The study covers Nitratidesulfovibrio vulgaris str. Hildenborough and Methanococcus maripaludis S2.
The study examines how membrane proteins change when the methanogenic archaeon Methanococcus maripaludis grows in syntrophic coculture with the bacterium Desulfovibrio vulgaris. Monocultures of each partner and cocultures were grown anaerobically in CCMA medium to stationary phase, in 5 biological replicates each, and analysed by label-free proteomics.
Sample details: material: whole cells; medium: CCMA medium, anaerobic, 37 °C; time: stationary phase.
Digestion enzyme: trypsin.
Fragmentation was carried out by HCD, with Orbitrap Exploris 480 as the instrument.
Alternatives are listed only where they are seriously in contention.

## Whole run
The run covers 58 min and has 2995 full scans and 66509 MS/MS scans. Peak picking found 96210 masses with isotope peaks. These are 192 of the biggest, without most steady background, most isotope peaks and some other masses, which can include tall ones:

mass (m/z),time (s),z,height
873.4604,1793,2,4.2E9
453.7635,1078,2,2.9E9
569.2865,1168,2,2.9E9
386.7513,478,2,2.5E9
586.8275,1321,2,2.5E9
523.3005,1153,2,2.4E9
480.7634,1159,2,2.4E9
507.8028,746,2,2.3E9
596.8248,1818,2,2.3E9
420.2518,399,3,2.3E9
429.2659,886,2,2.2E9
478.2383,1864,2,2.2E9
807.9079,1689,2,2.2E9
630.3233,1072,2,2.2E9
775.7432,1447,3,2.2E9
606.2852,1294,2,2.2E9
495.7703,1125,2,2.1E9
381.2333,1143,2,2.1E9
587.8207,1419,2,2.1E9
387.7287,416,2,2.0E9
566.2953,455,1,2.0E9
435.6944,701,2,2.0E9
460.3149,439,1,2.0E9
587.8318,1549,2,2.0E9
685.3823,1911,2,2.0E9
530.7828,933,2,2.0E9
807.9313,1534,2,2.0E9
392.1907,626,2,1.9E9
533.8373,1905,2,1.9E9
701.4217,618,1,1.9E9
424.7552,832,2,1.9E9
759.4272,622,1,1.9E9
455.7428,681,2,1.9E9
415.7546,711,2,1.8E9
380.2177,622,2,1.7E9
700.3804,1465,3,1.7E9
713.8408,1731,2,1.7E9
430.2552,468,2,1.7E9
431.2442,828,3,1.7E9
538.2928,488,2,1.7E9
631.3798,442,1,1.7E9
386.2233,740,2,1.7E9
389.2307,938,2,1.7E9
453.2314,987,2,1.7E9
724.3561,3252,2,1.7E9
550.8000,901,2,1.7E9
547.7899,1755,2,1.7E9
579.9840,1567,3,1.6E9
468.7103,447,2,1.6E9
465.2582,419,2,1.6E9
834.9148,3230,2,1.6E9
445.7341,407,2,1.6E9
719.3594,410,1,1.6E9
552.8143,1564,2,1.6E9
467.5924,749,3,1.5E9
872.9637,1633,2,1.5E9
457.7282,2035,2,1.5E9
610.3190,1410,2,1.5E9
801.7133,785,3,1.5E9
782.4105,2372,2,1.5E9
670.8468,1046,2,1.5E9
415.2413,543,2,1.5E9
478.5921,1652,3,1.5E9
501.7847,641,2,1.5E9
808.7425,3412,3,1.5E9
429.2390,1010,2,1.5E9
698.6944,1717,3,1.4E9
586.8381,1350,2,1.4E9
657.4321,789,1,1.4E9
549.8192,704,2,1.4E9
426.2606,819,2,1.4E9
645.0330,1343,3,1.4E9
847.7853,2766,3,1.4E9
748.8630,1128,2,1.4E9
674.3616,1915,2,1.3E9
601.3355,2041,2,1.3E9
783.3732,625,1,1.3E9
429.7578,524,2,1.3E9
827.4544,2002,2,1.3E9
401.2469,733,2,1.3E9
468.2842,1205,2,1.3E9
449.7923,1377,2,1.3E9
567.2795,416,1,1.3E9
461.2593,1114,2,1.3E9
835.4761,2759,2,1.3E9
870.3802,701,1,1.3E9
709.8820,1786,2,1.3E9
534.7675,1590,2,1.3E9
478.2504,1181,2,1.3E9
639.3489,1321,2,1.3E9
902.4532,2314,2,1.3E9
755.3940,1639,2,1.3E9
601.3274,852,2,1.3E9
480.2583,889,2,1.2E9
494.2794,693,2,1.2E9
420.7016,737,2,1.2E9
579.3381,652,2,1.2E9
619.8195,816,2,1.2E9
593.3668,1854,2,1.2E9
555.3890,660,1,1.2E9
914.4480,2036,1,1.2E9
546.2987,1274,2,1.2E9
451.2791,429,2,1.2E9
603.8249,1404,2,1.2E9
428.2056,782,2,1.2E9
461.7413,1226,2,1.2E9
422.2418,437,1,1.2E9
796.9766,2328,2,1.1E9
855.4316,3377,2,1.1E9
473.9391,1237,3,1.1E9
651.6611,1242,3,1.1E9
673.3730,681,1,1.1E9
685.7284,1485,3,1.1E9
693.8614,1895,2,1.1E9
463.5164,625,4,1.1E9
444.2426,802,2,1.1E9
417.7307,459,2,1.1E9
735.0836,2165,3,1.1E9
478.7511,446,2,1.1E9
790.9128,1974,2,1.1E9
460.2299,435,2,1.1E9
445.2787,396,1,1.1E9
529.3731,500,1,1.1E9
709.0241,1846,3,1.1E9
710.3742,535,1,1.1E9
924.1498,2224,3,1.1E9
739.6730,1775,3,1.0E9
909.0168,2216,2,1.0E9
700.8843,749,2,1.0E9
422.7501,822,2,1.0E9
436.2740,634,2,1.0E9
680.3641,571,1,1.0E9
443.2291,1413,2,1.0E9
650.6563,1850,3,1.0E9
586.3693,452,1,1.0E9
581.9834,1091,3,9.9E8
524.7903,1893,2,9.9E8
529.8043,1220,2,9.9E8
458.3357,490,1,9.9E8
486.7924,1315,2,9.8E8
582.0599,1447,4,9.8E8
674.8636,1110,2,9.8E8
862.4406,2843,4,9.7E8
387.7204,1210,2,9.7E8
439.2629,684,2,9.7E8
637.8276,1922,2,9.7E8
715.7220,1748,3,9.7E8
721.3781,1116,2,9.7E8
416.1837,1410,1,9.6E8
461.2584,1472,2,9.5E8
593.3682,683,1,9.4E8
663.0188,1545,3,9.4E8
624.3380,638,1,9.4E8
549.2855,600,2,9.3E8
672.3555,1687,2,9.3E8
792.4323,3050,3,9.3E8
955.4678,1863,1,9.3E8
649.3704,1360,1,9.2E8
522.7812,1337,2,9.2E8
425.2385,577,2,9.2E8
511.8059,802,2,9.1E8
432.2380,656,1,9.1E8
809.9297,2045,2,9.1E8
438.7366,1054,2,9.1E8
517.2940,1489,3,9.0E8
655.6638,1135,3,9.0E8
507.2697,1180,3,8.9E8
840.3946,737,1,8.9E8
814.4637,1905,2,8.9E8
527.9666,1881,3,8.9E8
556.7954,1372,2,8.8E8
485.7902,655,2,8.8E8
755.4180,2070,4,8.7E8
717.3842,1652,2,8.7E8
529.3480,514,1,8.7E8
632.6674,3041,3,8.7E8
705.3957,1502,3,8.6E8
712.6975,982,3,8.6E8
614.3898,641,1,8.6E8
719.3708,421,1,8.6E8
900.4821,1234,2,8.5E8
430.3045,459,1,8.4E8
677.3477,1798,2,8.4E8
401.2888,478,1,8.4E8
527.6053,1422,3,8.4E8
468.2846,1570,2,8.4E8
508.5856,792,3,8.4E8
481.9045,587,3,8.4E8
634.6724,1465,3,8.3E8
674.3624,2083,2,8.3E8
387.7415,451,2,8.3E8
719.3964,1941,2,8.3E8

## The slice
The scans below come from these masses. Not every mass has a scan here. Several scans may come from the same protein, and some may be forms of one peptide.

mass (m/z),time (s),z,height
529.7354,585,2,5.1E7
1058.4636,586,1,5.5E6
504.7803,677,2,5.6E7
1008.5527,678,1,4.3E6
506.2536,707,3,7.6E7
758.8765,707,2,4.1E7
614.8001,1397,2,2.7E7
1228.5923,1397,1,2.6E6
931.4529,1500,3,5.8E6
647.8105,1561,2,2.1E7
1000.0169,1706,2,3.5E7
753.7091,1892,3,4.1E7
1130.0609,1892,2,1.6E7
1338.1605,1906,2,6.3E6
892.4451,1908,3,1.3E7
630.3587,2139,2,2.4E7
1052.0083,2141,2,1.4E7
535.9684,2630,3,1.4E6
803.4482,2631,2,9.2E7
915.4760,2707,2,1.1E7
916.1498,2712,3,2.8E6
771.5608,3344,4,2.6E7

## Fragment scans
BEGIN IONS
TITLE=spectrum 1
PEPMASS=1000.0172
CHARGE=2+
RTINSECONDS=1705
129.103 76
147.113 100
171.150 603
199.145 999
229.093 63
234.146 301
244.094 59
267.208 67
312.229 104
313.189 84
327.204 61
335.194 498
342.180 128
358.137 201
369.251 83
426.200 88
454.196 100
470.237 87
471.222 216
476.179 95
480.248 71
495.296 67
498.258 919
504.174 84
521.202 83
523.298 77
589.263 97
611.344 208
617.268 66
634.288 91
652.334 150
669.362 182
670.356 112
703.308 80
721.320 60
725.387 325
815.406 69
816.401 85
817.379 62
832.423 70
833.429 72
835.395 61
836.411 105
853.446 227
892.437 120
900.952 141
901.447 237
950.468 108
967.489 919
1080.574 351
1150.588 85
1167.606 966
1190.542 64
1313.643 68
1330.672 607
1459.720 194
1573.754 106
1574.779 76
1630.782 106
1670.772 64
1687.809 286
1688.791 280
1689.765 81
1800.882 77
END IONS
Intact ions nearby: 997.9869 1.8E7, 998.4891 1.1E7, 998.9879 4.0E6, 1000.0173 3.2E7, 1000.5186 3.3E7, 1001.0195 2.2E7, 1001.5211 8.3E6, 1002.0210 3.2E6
Best candidate: VVIGGNEYSINQNIYTSK
Confidence: 0.99
Peaks accounted for:
ion	m/z
y1 +K	147.113
y2 +S	234.146
y3 +T	335.194
y4 +Y	498.258
y5 +I	611.344
y6 +N	725.387
y7 +Q	853.446
y8 +N	967.489
y9 +I	1080.574
y10 +S	1167.606
y11 +Y	1330.672
y12 +E	1459.720
y13 +N	1573.754
y14 +G	1630.782
y15 +G	1687.809
y16 +I	1800.882
y16^2	900.952
b2 +VV	199.145
b3 +I	312.229
b4 +G	369.251
b7 +GNE	669.362
b8 +Y	832.423
y1-H2O	129.103
y4-H2O	480.248
y10-NH3	1150.588
y11-NH3	1313.643
y15-NH3	1670.772
y15-H2O^2	835.395
y16-NH3^2	892.437
b7-NH3	652.334
b9-H2O	901.447
a2	171.150
internal-GGN	229.093
internal-NE	244.094
internal-VIGG	327.204
internal-IGGN	342.180
internal-GGNE	358.137
internal-INQN	470.237
b8 13C	833.429

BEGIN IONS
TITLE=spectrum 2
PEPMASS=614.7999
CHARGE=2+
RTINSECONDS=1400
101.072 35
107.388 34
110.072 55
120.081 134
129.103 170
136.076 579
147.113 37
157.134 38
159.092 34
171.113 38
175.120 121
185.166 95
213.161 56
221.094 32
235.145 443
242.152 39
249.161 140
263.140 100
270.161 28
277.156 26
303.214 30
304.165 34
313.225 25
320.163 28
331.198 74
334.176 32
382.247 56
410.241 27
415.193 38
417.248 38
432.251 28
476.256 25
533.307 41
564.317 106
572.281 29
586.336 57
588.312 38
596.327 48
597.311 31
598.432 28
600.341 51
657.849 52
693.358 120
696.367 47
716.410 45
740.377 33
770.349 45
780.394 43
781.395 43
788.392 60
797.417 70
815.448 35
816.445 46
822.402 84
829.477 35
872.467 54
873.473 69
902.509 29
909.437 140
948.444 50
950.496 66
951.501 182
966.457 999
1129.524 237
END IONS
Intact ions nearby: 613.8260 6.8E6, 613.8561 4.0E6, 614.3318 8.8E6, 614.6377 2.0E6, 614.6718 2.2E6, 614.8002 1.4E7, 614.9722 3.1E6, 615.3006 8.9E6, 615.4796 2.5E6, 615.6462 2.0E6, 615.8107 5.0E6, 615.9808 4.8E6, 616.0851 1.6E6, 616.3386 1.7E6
Best candidate: VYGSEEFIER
Confidence: 0.99
Peaks accounted for:
ion	m/z
y1 +R	175.120
y2 +E	304.165
y3 +I	417.248
y4 +F	564.317
y5 +E	693.358
y6 +E	822.402
y7 +S	909.437
y8 +G	966.457
y9 +Y	1129.524
b2 +VY	263.140
b3 +G	320.163
y8-H2O	948.444
a2	235.145
internal-YG	221.094
imm. F	120.081
imm. Y	136.076

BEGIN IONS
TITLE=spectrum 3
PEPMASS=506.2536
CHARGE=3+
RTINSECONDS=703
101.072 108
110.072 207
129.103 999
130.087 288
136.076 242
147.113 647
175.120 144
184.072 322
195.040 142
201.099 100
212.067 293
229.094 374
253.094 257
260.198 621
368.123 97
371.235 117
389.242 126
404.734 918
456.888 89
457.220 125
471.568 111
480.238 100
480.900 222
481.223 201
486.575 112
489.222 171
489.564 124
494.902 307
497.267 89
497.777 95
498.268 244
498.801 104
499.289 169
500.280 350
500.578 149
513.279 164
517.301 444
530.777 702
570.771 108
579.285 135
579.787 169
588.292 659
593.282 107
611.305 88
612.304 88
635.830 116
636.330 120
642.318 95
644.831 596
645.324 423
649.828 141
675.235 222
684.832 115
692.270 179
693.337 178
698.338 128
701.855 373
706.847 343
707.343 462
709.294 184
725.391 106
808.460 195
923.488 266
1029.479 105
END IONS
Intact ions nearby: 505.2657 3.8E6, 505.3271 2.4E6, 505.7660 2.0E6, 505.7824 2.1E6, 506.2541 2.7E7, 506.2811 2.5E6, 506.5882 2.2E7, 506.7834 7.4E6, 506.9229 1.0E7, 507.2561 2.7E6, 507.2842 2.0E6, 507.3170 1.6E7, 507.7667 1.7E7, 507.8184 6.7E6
Best candidate: NNLDHDYKQELK
Confidence: 0.99
Peaks accounted for:
ion	m/z
y1 +K	147.113
y2 +L	260.198
y3 +E	389.242
y4 +Q	517.301
y6 +YK	808.460
y6^2	404.734
y7 +D	923.488
y8^2 +H	530.777
y9^2 +D	588.292
y10^2 +L	644.831
y11^2 +N	701.855
b2 +NN	229.094
b6	709.294
y1-H2O	129.103
y1-NH3	130.087
y3-H2O	371.235
y4-H2O	499.289
y9-H2O^2	579.285
y10-H2O^2	635.830
y11-NH3^2	693.337
b2-NH3	212.067
b6-NH3	692.270
a2	201.099
p-NH3^3	500.578
internal-DH	253.094
internal-DHD	368.123
imm. Q	101.072
imm. H	110.072
imm. Y	136.076
y9-H2O^2 13C	579.787
y10-H2O^2 13C	636.330

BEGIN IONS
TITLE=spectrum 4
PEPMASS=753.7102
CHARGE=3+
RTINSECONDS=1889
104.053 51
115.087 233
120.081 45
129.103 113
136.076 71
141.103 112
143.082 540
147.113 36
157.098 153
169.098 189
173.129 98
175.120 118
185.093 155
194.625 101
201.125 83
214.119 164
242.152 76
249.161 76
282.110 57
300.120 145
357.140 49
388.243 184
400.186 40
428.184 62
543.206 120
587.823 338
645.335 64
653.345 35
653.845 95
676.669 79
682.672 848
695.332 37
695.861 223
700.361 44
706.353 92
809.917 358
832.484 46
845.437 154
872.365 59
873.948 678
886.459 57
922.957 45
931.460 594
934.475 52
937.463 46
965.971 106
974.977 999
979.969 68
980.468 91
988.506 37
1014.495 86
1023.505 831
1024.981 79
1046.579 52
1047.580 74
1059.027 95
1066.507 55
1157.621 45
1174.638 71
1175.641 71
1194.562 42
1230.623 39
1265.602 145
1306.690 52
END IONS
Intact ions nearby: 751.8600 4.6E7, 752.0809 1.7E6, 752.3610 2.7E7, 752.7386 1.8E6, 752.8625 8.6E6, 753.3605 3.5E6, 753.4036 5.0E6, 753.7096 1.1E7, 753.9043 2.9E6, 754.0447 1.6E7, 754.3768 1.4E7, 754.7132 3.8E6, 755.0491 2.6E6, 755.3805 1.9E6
Best candidate: AAAPSDGADITDASIWTLDGRR
Confidence: 0.99
Peaks accounted for:
ion	m/z
y1 +R	175.120
y3 +GR	388.243
y3^2	194.625
y10	1174.638
y10^2	587.823
y11^2 +D	645.335
y12^2 +T	695.861
y14^2 +DI	809.917
y15^2 +A	845.437
y16^2 +G	873.948
y17^2 +D	931.460
y18^2 +S	974.977
y19^2 +P	1023.505
y19^3	682.672
y20^2 +A	1059.027
y20^3	706.353
b2 +AA	143.082
b3 +A	214.119
y7-NH3	886.459
y10-NH3	1157.621
y18-H2O^2	965.971
y19-H2O^2	1014.495
a2	115.087
internal-AP-CO	141.103
internal-PS-CO	157.098
internal-AP	169.098
internal-SI-CO	173.129
internal-PS	185.093
internal-SI	201.125
internal-PSD-H2O	282.110
internal-PSD	300.120
internal-PSDG	357.140
internal-PSDGAD	543.206
y10 13C	1175.641

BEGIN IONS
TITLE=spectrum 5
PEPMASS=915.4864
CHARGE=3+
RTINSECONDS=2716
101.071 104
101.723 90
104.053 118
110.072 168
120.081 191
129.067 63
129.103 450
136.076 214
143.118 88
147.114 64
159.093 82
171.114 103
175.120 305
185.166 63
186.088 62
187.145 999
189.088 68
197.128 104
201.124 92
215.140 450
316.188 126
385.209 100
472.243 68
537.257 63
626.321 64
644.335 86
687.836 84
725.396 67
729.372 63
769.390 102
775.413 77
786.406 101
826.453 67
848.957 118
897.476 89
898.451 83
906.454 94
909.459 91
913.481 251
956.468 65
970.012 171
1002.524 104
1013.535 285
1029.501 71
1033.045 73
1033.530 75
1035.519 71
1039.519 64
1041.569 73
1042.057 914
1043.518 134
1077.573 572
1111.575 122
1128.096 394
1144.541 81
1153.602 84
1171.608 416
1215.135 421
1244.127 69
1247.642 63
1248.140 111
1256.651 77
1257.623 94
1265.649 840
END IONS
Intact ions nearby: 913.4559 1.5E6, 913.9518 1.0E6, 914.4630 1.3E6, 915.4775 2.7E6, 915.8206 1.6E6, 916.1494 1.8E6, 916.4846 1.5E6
Best candidate: TITSSTAGSIEFTGLFDRVVVTATDR
Confidence: 0.90
Peaks accounted for:
ion	m/z
y1 +R	175.120
y14^2	775.413
y15^2 +F	848.957
y16^2 +E	913.481
y17^2 +I	970.012
y18^2 +S	1013.535
y20^2 +AG	1077.573
y21^2 +T	1128.096
y22^2 +S	1171.608
y23^2 +S	1215.135
y24^2 +T	1265.649
b2 +TI	215.140
b3 +T	316.188
b20^2	1042.057
y24-H2O^2	1256.651
b2-H2O	197.128
b4-H2O	385.209
b5-H2O	472.243
b7-H2O	644.335
b20-H2O^2	1033.045
b20-NH3^2	1033.530
a2	187.145
internal-AG-CO	101.071
internal-AG	129.067
internal-GL-CO	143.118
internal-GL	171.114
internal-TS	189.088
internal-SI	201.124
imm. F	120.081

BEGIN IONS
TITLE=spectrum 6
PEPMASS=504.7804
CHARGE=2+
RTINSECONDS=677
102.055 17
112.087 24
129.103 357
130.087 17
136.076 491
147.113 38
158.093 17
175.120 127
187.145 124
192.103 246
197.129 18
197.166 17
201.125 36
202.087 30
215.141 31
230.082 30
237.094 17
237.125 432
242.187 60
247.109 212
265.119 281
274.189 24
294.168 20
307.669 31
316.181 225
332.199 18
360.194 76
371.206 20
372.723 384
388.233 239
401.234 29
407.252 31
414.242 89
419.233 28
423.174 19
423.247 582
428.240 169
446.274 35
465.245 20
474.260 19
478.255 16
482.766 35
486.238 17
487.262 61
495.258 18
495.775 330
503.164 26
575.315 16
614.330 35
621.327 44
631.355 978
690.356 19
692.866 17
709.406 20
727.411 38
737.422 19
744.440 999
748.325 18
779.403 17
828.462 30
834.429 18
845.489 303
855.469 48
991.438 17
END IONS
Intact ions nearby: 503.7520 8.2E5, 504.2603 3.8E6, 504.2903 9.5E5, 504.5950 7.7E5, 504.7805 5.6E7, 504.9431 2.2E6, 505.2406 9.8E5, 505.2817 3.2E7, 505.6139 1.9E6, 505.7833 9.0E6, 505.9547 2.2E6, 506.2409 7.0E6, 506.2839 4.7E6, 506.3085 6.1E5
Best candidate: YTLKDNVR
Confidence: 0.99
Peaks accounted for:
ion	m/z
y1 +R	175.120
y2 +V	274.189
y3 +N	388.233
y5 +KD	631.355
y5^2	316.181
y6 +L	744.440
y6^2	372.723
y7 +T	845.489
y7^2	423.247
b2 +YT	265.119
b5 +LKD	621.327
y1-NH3	158.093
y3-NH3	371.206
y4-NH3	486.238
y5-NH3	614.330
y5-NH3^2	307.669
y6-NH3	727.411
y7-NH3	828.462
y7-H2O^2	414.242
b2-H2O	247.109
b3-H2O	360.194
a2	237.125
p-H2O^2	495.775
internal-TL-CO	187.145
internal-TL-H2O	197.129
internal-TL	215.141
internal-LK	242.187
imm. R-NH3	112.087
imm. Y	136.076
Probably co-isolated: RHILGEDDETVAR [z=3] - b2 294.168, b3 407.252, y4 446.274, y5 575.315, y9 991.438

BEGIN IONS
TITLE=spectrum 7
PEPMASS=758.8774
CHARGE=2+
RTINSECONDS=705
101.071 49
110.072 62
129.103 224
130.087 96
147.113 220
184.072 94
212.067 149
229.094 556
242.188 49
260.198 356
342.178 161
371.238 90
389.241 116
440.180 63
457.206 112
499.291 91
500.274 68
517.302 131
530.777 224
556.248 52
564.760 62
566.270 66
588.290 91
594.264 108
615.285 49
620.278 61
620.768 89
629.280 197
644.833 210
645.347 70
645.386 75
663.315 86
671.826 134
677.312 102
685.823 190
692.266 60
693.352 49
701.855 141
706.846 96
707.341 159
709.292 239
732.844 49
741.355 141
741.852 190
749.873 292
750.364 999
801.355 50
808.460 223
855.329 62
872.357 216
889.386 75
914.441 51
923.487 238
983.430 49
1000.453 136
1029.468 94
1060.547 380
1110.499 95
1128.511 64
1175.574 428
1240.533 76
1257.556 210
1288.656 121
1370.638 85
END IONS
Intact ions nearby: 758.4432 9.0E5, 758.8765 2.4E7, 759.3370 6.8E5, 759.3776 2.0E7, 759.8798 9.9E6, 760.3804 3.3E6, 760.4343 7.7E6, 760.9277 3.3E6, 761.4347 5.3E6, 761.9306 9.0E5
The same neutral mass as scan 3, in a different charge state and at about the same time. Shared peaks include that scan's y3, y4, y6, y7, y8^2, y9^2, y10^2 and y11^2.
Best candidate: NNLDHDYKQELK
Confidence: 0.99
Peaks accounted for:
ion	m/z
y1 +K	147.113
y2 +L	260.198
y3 +E	389.241
y4 +Q	517.302
y6 +YK	808.460
y7 +D	923.487
y8 +H	1060.547
y8^2	530.777
y9 +D	1175.574
y9^2	588.290
y10 +L	1288.656
y10^2	644.833
y11^2 +N	701.855
b2 +NN	229.094
b3 +L	342.178
b4 +D	457.206
b5 +H	594.264
b6 +D	709.292
b7 +Y	872.357
b8 +K	1000.453
b9 +Q	1128.511
b9^2	564.760
b10 +E	1257.556
b10^2	629.280
b11 +L	1370.638
b11^2	685.823
y1-H2O	129.103
y1-NH3	130.087
y2-H2O	242.188
y4-H2O	499.291
y4-NH3	500.274
b2-NH3	212.067
b4-NH3	440.180
b6-NH3	692.266
b7-NH3	855.329
b8-NH3	983.430
b9-H2O	1110.499
b9-NH3^2	556.248
b10-NH3	1240.533
b10-H2O^2	620.278
b10-NH3^2	620.768
b11-NH3^2	677.312
a5	566.270
p-H2O^2	749.873
p-NH3^2	750.364
imm. Q	101.071
imm. H	110.072

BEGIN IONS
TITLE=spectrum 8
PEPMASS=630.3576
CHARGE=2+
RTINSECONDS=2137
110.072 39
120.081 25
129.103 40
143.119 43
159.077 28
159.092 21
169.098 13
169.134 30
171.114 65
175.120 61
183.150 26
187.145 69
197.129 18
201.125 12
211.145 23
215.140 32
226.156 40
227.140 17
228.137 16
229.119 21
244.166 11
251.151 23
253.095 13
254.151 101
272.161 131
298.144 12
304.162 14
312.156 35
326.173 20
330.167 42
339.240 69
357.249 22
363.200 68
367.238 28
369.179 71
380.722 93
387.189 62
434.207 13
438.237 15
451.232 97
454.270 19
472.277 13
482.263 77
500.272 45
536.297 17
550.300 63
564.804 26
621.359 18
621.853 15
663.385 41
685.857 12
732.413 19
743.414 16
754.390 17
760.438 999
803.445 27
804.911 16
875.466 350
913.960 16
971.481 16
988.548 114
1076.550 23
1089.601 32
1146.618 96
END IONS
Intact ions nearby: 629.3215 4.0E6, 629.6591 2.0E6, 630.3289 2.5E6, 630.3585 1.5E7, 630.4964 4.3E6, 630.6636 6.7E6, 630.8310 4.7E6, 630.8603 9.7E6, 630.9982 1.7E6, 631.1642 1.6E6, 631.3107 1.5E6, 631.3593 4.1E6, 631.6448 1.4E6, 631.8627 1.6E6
Best candidate: LGTLDPLVFER
Confidence: 0.99
Peaks accounted for:
ion	m/z
y1 +R	175.120
y2 +E	304.162
y3 +F	451.232
y4 +V	550.300
y5 +L	663.385
y6 +P	760.438
y6^2	380.722
y7 +D	875.466
y7^2	438.237
y8 +L	988.548
y9 +T	1089.601
y10 +G	1146.618
b2 +LG	171.114
b3 +T	272.161
b5 +LD	500.272
y3-NH3	434.207
y6-NH3	743.414
y9-H2O^2	536.297
y10-H2O^2	564.804
b3-H2O	254.151
b4-H2O	367.238
b5-H2O	482.263
a2	143.119
a3	244.166
a5	472.277
internal-GT	159.077
internal-PL-CO	183.150
internal-TL-CO	187.145
internal-TL-H2O	197.129
internal-LD-CO	201.125
internal-PL	211.145
internal-TL	215.140
internal-LD	229.119
internal-TLD-H2O	312.156
internal-LDP	326.173
internal-TLD	330.167
internal-GTLD	387.189
imm. F	120.081

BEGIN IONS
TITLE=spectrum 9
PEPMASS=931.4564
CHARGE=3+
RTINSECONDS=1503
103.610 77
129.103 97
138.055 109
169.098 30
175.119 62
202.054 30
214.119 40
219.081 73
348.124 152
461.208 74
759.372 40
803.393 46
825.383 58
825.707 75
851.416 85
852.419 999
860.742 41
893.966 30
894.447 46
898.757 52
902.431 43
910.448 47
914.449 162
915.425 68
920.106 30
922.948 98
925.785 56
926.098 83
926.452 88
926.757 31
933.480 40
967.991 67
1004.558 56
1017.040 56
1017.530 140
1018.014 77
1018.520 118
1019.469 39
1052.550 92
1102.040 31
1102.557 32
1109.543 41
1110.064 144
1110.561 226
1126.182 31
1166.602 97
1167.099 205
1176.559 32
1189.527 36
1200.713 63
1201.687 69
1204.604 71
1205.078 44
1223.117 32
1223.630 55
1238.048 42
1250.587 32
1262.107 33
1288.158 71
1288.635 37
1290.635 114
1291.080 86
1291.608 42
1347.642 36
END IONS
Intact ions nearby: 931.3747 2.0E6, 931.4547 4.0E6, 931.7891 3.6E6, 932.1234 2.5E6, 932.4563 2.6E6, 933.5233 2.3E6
Best candidate: VNGDGEWTFAAKNNLDHDYKQELK
Confidence: 0.60
Peaks accounted for:
ion	m/z
y10	1288.635
y15^2	893.966
y17^2 +TF	1018.014
b2 +VN	214.119
y1-H2O	129.103
y18-H2O^2	1102.040
y18-NH3^2	1102.557
p-NH3^3	925.785
y17^2 13C	1018.520

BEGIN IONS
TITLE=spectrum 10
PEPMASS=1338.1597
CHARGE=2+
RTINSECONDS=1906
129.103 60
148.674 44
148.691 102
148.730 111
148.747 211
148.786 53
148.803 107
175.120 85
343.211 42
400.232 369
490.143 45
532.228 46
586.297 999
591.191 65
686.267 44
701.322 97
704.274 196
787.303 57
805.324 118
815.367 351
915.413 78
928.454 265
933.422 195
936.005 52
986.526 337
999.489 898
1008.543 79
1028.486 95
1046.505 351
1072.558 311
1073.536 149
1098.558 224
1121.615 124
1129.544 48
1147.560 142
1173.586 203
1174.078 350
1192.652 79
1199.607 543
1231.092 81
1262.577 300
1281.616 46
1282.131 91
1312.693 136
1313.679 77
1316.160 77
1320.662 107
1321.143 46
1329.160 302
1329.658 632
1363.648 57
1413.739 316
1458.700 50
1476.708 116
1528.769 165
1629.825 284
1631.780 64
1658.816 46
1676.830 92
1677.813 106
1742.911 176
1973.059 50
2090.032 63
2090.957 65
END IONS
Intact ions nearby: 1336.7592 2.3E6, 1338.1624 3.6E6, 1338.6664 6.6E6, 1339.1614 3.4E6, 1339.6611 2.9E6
Best candidate: ITDSDGDTKLTDTITVAINDGEGPAR
Confidence: 0.99
Peaks accounted for:
ion	m/z
y1 +R	175.120
y3 +PA	343.211
y4 +G	400.232
y6 +GE	586.297
y7 +D	701.322
y8 +N	815.367
y9 +I	928.454
y10 +A	999.489
y11 +V	1098.558
y12 +T	1199.607
y13 +I	1312.693
y14 +T	1413.739
y15 +D	1528.769
y16 +T	1629.825
y17 +L	1742.911
y18^2 +K	936.005
y19^2 +T	986.526
y21^2 +GD	1072.558
y23^2 +SD	1173.586
y24^2 +D	1231.092
y25^2 +T	1281.616
b5	532.228
b7 +GD	704.274
b8 +T	805.324
b9 +K	933.422
b10 +L	1046.505
b11 +T	1147.560
b12 +D	1262.577
b14 +TI	1476.708
b16 +TV	1676.830
b20	2090.032
b7-H2O	686.267
b9-H2O	915.413
b10-H2O	1028.486
b11-H2O	1129.544
b14-H2O	1458.700
b16-H2O	1658.816
p-H2O^2	1329.160
p-NH3^2	1329.658
y23^2 13C	1174.078

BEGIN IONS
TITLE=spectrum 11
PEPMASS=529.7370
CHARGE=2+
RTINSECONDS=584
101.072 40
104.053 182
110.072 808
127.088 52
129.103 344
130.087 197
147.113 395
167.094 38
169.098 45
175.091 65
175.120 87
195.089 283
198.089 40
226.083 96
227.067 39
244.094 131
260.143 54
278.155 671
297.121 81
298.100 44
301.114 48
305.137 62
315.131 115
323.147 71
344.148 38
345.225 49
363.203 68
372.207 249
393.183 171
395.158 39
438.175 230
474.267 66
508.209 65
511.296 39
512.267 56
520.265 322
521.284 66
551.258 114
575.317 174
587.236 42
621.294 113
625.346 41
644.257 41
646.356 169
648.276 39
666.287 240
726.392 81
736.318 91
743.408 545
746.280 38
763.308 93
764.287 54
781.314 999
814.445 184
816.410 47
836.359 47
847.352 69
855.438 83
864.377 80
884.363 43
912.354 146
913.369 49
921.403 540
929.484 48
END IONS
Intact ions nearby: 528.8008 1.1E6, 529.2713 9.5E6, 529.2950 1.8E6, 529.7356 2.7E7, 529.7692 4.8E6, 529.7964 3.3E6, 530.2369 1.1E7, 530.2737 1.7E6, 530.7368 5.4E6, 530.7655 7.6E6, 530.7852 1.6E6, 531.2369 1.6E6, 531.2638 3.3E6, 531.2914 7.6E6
Best candidate: HGQDLDDMK
Confidence: 0.99
Peaks accounted for:
ion	m/z
y1 +K	147.113
y2 +M	278.155
y3 +D	393.183
y4 +D	508.209
y5 +L	621.294
y6 +D	736.318
y7 +Q	864.377
y8 +G	921.403
b2 +HG	195.089
b3 +Q	323.147
b4 +D	438.175
b5 +L	551.258
b6 +D	666.287
b7 +D	781.314
b8 +M	912.354
y1-H2O	129.103
y1-NH3	130.087
y2-H2O	260.143
y7-NH3	847.352
b3-H2O	305.137
b6-H2O	648.276
b7-H2O	763.308
b7-NH3	764.287
a2	167.094
a8	884.363
internal-GQD	301.114
internal-DLD	344.148
imm. Q	101.072
imm. M	104.053
imm. H	110.072
Probably co-isolated: QDAPATEVAR [z=2] - y1 175.120, b2 244.094, b3 315.131, y3 345.225, y4 474.267, y5 575.317, y6 646.356, y7 743.408, y8 814.445

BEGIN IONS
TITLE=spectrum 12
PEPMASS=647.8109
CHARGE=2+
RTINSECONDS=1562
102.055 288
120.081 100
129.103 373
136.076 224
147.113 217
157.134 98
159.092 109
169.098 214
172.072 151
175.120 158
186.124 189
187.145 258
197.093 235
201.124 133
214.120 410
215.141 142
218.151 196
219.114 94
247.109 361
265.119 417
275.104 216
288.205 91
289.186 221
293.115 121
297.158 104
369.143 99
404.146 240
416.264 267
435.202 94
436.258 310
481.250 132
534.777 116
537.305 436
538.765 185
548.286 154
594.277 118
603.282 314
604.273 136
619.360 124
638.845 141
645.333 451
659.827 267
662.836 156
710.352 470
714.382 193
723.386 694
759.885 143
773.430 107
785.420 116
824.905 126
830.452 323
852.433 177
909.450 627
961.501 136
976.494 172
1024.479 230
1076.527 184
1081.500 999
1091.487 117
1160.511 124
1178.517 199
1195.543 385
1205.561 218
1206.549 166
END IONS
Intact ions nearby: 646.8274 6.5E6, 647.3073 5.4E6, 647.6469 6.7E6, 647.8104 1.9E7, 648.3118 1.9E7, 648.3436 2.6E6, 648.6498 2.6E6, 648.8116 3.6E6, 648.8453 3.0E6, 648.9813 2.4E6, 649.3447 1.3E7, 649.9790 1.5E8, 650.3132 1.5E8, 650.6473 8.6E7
Best candidate: VNGDGEWTFAAK
Confidence: 0.99
Peaks accounted for:
ion	m/z
y1 +K	147.113
y2 +A	218.151
y3 +A	289.186
y4 +F	436.258
y5 +T	537.305
y6 +W	723.386
y7 +E	852.433
y8 +G	909.450
y9 +D	1024.479
y10 +G	1081.500
y11 +N	1195.543
b2 +VN	214.120
y1-H2O	129.103
y2-NH3	201.124
y11-NH3	1178.517
b2-NH3	197.093
b4-NH3	369.143
a2	186.124
internal-NG	172.072
internal-FA	219.114
internal-WTF	435.202
imm. E	102.055
imm. F	120.081
imm. W	159.092

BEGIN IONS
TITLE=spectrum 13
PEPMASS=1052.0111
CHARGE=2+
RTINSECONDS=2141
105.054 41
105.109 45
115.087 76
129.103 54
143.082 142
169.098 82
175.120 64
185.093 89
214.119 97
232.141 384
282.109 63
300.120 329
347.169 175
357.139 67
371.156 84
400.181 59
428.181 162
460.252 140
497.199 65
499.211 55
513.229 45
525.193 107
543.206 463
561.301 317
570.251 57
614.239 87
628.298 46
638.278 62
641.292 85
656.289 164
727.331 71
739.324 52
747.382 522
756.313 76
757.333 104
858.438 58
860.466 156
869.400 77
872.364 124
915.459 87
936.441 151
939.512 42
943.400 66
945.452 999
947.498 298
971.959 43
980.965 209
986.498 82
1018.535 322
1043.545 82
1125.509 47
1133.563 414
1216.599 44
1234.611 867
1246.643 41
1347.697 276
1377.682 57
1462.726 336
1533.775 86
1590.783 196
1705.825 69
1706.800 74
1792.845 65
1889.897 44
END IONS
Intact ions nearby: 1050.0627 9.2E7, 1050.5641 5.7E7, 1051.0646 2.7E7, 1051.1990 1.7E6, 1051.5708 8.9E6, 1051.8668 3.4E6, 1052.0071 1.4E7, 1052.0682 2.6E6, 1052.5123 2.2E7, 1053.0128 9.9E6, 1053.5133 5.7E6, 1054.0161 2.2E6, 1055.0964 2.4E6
Relative to scan 4, the neutral mass is about 156.10 Da lighter. The peaks in common include that scan's b2, b3 and y1. Moved by the same mass, divided by the ion's charge: scan 4's y3 to 232.141 (y2 here), y10 to 1018.535 (y9 here), y19^2 to 945.452 (y18^2 here), y20^2 to 980.965 (y19^2 here).
Best candidate: AAAPSDGADITDASIWTLDGR
Confidence: 0.99
Peaks accounted for:
ion	m/z
y1 +R	175.120
y2 +G	232.141
y3 +D	347.169
y4 +L	460.252
y5 +T	561.301
y6 +W	747.382
y7 +I	860.466
y8 +S	947.498
y9 +A	1018.535
y10 +D	1133.563
y11 +T	1234.611
y12 +I	1347.697
y13 +D	1462.726
y15 +GA	1590.783
y17 +SD	1792.845
y18 +P	1889.897
y18^2	945.452
y19^2 +A	980.965
b2 +AA	143.082
b3 +A	214.119
b6 +PSD	513.229
b7 +G	570.251
b8 +A	641.292
b9 +D	756.313
b10 +I	869.400
y11-H2O	1216.599
y18-H2O^2	936.441
y19-H2O^2	971.959
a2	115.087
internal-AP	169.098
internal-PS	185.093
internal-PSD-H2O	282.109
internal-PSD	300.120
internal-PSDG	357.139
internal-APSD	371.156
internal-PSDGA	428.181
internal-PSDGAD	543.206

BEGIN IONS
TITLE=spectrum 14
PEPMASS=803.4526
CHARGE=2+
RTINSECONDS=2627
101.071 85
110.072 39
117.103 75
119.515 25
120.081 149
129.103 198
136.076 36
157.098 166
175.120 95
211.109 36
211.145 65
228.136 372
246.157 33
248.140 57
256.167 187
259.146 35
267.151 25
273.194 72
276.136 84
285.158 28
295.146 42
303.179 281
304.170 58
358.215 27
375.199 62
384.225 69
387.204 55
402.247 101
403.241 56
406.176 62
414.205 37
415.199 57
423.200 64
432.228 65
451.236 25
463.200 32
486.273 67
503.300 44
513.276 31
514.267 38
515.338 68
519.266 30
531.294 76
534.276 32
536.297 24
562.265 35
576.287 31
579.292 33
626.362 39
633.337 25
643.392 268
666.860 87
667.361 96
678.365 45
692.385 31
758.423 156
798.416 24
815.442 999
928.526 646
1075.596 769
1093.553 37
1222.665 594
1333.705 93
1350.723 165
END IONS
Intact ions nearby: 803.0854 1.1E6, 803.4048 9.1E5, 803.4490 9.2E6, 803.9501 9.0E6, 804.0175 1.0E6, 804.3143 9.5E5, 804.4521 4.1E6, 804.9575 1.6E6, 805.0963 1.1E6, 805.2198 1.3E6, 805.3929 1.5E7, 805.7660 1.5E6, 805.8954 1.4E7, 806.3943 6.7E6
Best candidate: GVVQFFLGDQLVGAR
Confidence: 0.90
Peaks accounted for:
ion	m/z
y1 +R	175.120
y2 +A	246.157
y3 +G	303.179
y4 +V	402.247
y6 +QL	643.392
y7 +D	758.423
y8 +G	815.442
y9 +L	928.526
y10 +F	1075.596
y11 +F	1222.665
y12 +Q	1350.723
b2 +GV	157.098
b3 +V	256.167
b4 +Q	384.225
b5 +F	531.294
b6 +F	678.365
y6-NH3	626.362
y8-NH3	798.416
y12-NH3	1333.705
y12-H2O^2	666.860
b5-NH3	514.267
a2	129.103
a5	503.300
internal-VQ	228.136
internal-QF-CO	248.140
internal-FF-CO	267.151
internal-QF	276.136
internal-FF	295.146
imm. Q	101.071
imm. F	120.081
y12-H2O^2 13C	667.361

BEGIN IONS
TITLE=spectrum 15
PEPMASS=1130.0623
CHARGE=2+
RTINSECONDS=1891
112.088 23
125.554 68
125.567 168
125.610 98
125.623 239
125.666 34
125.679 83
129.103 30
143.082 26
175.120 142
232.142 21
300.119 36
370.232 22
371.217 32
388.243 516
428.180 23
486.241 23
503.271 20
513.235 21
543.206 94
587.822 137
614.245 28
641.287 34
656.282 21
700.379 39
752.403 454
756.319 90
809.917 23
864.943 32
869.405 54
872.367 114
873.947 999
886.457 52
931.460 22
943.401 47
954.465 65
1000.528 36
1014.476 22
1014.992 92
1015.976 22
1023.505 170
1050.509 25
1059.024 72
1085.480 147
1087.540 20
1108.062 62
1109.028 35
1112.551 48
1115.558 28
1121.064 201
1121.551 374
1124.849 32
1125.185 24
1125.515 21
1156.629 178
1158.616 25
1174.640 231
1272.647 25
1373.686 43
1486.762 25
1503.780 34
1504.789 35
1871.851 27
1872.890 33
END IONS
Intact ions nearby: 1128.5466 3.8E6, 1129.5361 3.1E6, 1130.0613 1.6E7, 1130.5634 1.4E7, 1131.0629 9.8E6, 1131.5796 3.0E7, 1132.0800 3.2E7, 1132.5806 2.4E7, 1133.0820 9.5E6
Same neutral mass as scan 4, in a different charge state and at about the same time. Recurring here: scan 4's y1, y3, y10, y14^2, y16^2, y17^2, y19^2 and y20^2.
Best candidate: AAAPSDGADITDASIWTLDGRR
Confidence: 0.99
Peaks accounted for:
ion	m/z
y1 +R	175.120
y3 +GR	388.243
y4 +D	503.271
y10	1174.640
y13^2 +ITD	752.403
y14^2 +D	809.917
y16^2 +GA	873.947
y17^2 +D	931.460
y19^2 +PS	1023.505
y20^2 +A	1059.024
b2 +AA	143.082
b6	513.235
b8 +GA	641.287
b9 +D	756.319
b10 +I	869.405
b12 +TD	1085.480
y3-H2O	370.232
y3-NH3	371.217
y4-NH3	486.241
y6-NH3	700.379
y7-NH3	886.457
y10-H2O	1156.629
y11-NH3	1272.647
y12-NH3	1373.686
y13-NH3	1486.762
y16-H2O^2	864.943
y19-NH3^2	1014.992
y20-NH3^2	1050.509
p-H2O^2	1121.064
p-NH3^2	1121.551
internal-PSD	300.119
internal-PSDGA	428.180
internal-PSDGAD	543.206
imm. R-NH3	112.088

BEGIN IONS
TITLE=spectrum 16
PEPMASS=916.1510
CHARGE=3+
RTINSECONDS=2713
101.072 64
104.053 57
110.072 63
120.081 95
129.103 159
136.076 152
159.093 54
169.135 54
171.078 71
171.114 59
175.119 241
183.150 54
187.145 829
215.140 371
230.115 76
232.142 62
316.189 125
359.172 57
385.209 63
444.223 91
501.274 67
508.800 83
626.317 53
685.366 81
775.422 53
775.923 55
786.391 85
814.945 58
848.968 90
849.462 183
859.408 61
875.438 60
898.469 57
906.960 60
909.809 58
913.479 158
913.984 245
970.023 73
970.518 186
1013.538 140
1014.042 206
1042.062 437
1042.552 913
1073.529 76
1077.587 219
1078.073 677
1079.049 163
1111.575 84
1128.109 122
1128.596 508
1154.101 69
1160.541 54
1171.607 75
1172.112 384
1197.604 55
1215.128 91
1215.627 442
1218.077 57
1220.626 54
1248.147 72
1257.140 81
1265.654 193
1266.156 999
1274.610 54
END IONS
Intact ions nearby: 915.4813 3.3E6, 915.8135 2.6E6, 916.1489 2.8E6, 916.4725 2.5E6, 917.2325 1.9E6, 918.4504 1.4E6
Best candidate: TITSSTAGSIEFTGLFDRVVVTATDR at M+2
Confidence: 0.90
Peaks accounted for:
ion	m/z
y1 +R	175.119
y9^2	508.800
y14^2	775.422
y15^2 +F	848.968
y16^2 +E	913.479
y17^2 +I	970.023
y18^2 +S	1013.538
y19^2 +G	1042.062
y20^2 +A	1077.587
y21^2 +T	1128.109
y22^2 +S	1171.607
y23^2 +S	1215.128
y24^2 +T	1265.654
b2 +TI	215.140
b3 +T	316.189
y4-H2O	444.223
y24-NH3^2	1257.140
b4-H2O	385.209
a2	187.145
p-NH3^3	909.809
internal-TAG	230.115
imm. F	120.081
y14^2 13C	775.923
y15^2 13C	849.462
y16^2 13C	913.984
y17^2 13C	970.518
y18^2 13C	1014.042
y22^2 13C	1172.112
y23^2 13C	1215.627
y24^2 13C	1266.156

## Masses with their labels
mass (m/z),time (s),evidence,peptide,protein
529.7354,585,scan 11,HGQDLDDMK,Hemolysin-type calcium-binding repeat protein (Q72DB7)
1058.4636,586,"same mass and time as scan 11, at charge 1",HGQDLDDMK,Hemolysin-type calcium-binding repeat protein (Q72DB7)
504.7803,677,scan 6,YTLKDNVR,Hemolysin-type calcium-binding repeat protein (Q72DB7)
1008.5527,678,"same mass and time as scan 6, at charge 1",YTLKDNVR,Hemolysin-type calcium-binding repeat protein (Q72DB7)
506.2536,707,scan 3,NNLDHDYKQELK,Hemolysin-type calcium-binding repeat protein (Q72DB7)
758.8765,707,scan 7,NNLDHDYKQELK,Hemolysin-type calcium-binding repeat protein (Q72DB7)
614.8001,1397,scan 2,VYGSEEFIER,Hemolysin-type calcium-binding repeat protein (Q72DB7)
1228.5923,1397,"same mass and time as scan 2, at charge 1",VYGSEEFIER,Hemolysin-type calcium-binding repeat protein (Q72DB7)
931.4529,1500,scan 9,VNGDGEWTFAAKNNLDHDYKQELK (uncertain),"Hemolysin-type calcium-binding repeat protein (Q72DB7), if the peptide is right"
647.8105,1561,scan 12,VNGDGEWTFAAK,Hemolysin-type calcium-binding repeat protein (Q72DB7)
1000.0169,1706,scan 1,VVIGGNEYSINQNIYTSK,Hemolysin-type calcium-binding repeat protein (Q72DB7)
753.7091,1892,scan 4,AAAPSDGADITDASIWTLDGRR,Hemolysin-type calcium-binding repeat protein (Q72DB7)
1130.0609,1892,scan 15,AAAPSDGADITDASIWTLDGRR,Hemolysin-type calcium-binding repeat protein (Q72DB7)
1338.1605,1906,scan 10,ITDSDGDTKLTDTITVAINDGEGPAR,Hemolysin-type calcium-binding repeat protein (Q72DB7)
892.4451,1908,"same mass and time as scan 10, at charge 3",ITDSDGDTKLTDTITVAINDGEGPAR,Hemolysin-type calcium-binding repeat protein (Q72DB7)
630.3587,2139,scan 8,LGTLDPLVFER,Hemolysin-type calcium-binding repeat protein (Q72DB7)
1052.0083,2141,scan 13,AAAPSDGADITDASIWTLDGR,Hemolysin-type calcium-binding repeat protein (Q72DB7)
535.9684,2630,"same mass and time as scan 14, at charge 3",GVVQFFLGDQLVGAR,Hemolysin-type calcium-binding repeat protein (Q72DB7)
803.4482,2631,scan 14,GVVQFFLGDQLVGAR,Hemolysin-type calcium-binding repeat protein (Q72DB7)
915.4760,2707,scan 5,TITSSTAGSIEFTGLFDRVVVTATDR,Hemolysin-type calcium-binding repeat protein (Q72DB7)
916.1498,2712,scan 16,TITSSTAGSIEFTGLFDRVVVTATDR at M+2,Hemolysin-type calcium-binding repeat protein (Q72DB7)
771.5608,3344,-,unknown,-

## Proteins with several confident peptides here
- Scans 1, 2, 3, 4, 5, 6, 7, 8, 10, 11, 12, 13, 14, 15 and 16: 12 peptides of Hemolysin-type calcium-binding repeat protein (DVU_1012, Q72DB7, Nitratidesulfovibrio vulgaris). These scans cover residues 137-147, 486-495, 622-662, 729-750, 951-967, 1038-1055, 1060-1083 and 1088-1113 of its 3038 residues. Scan 9 may belong here too.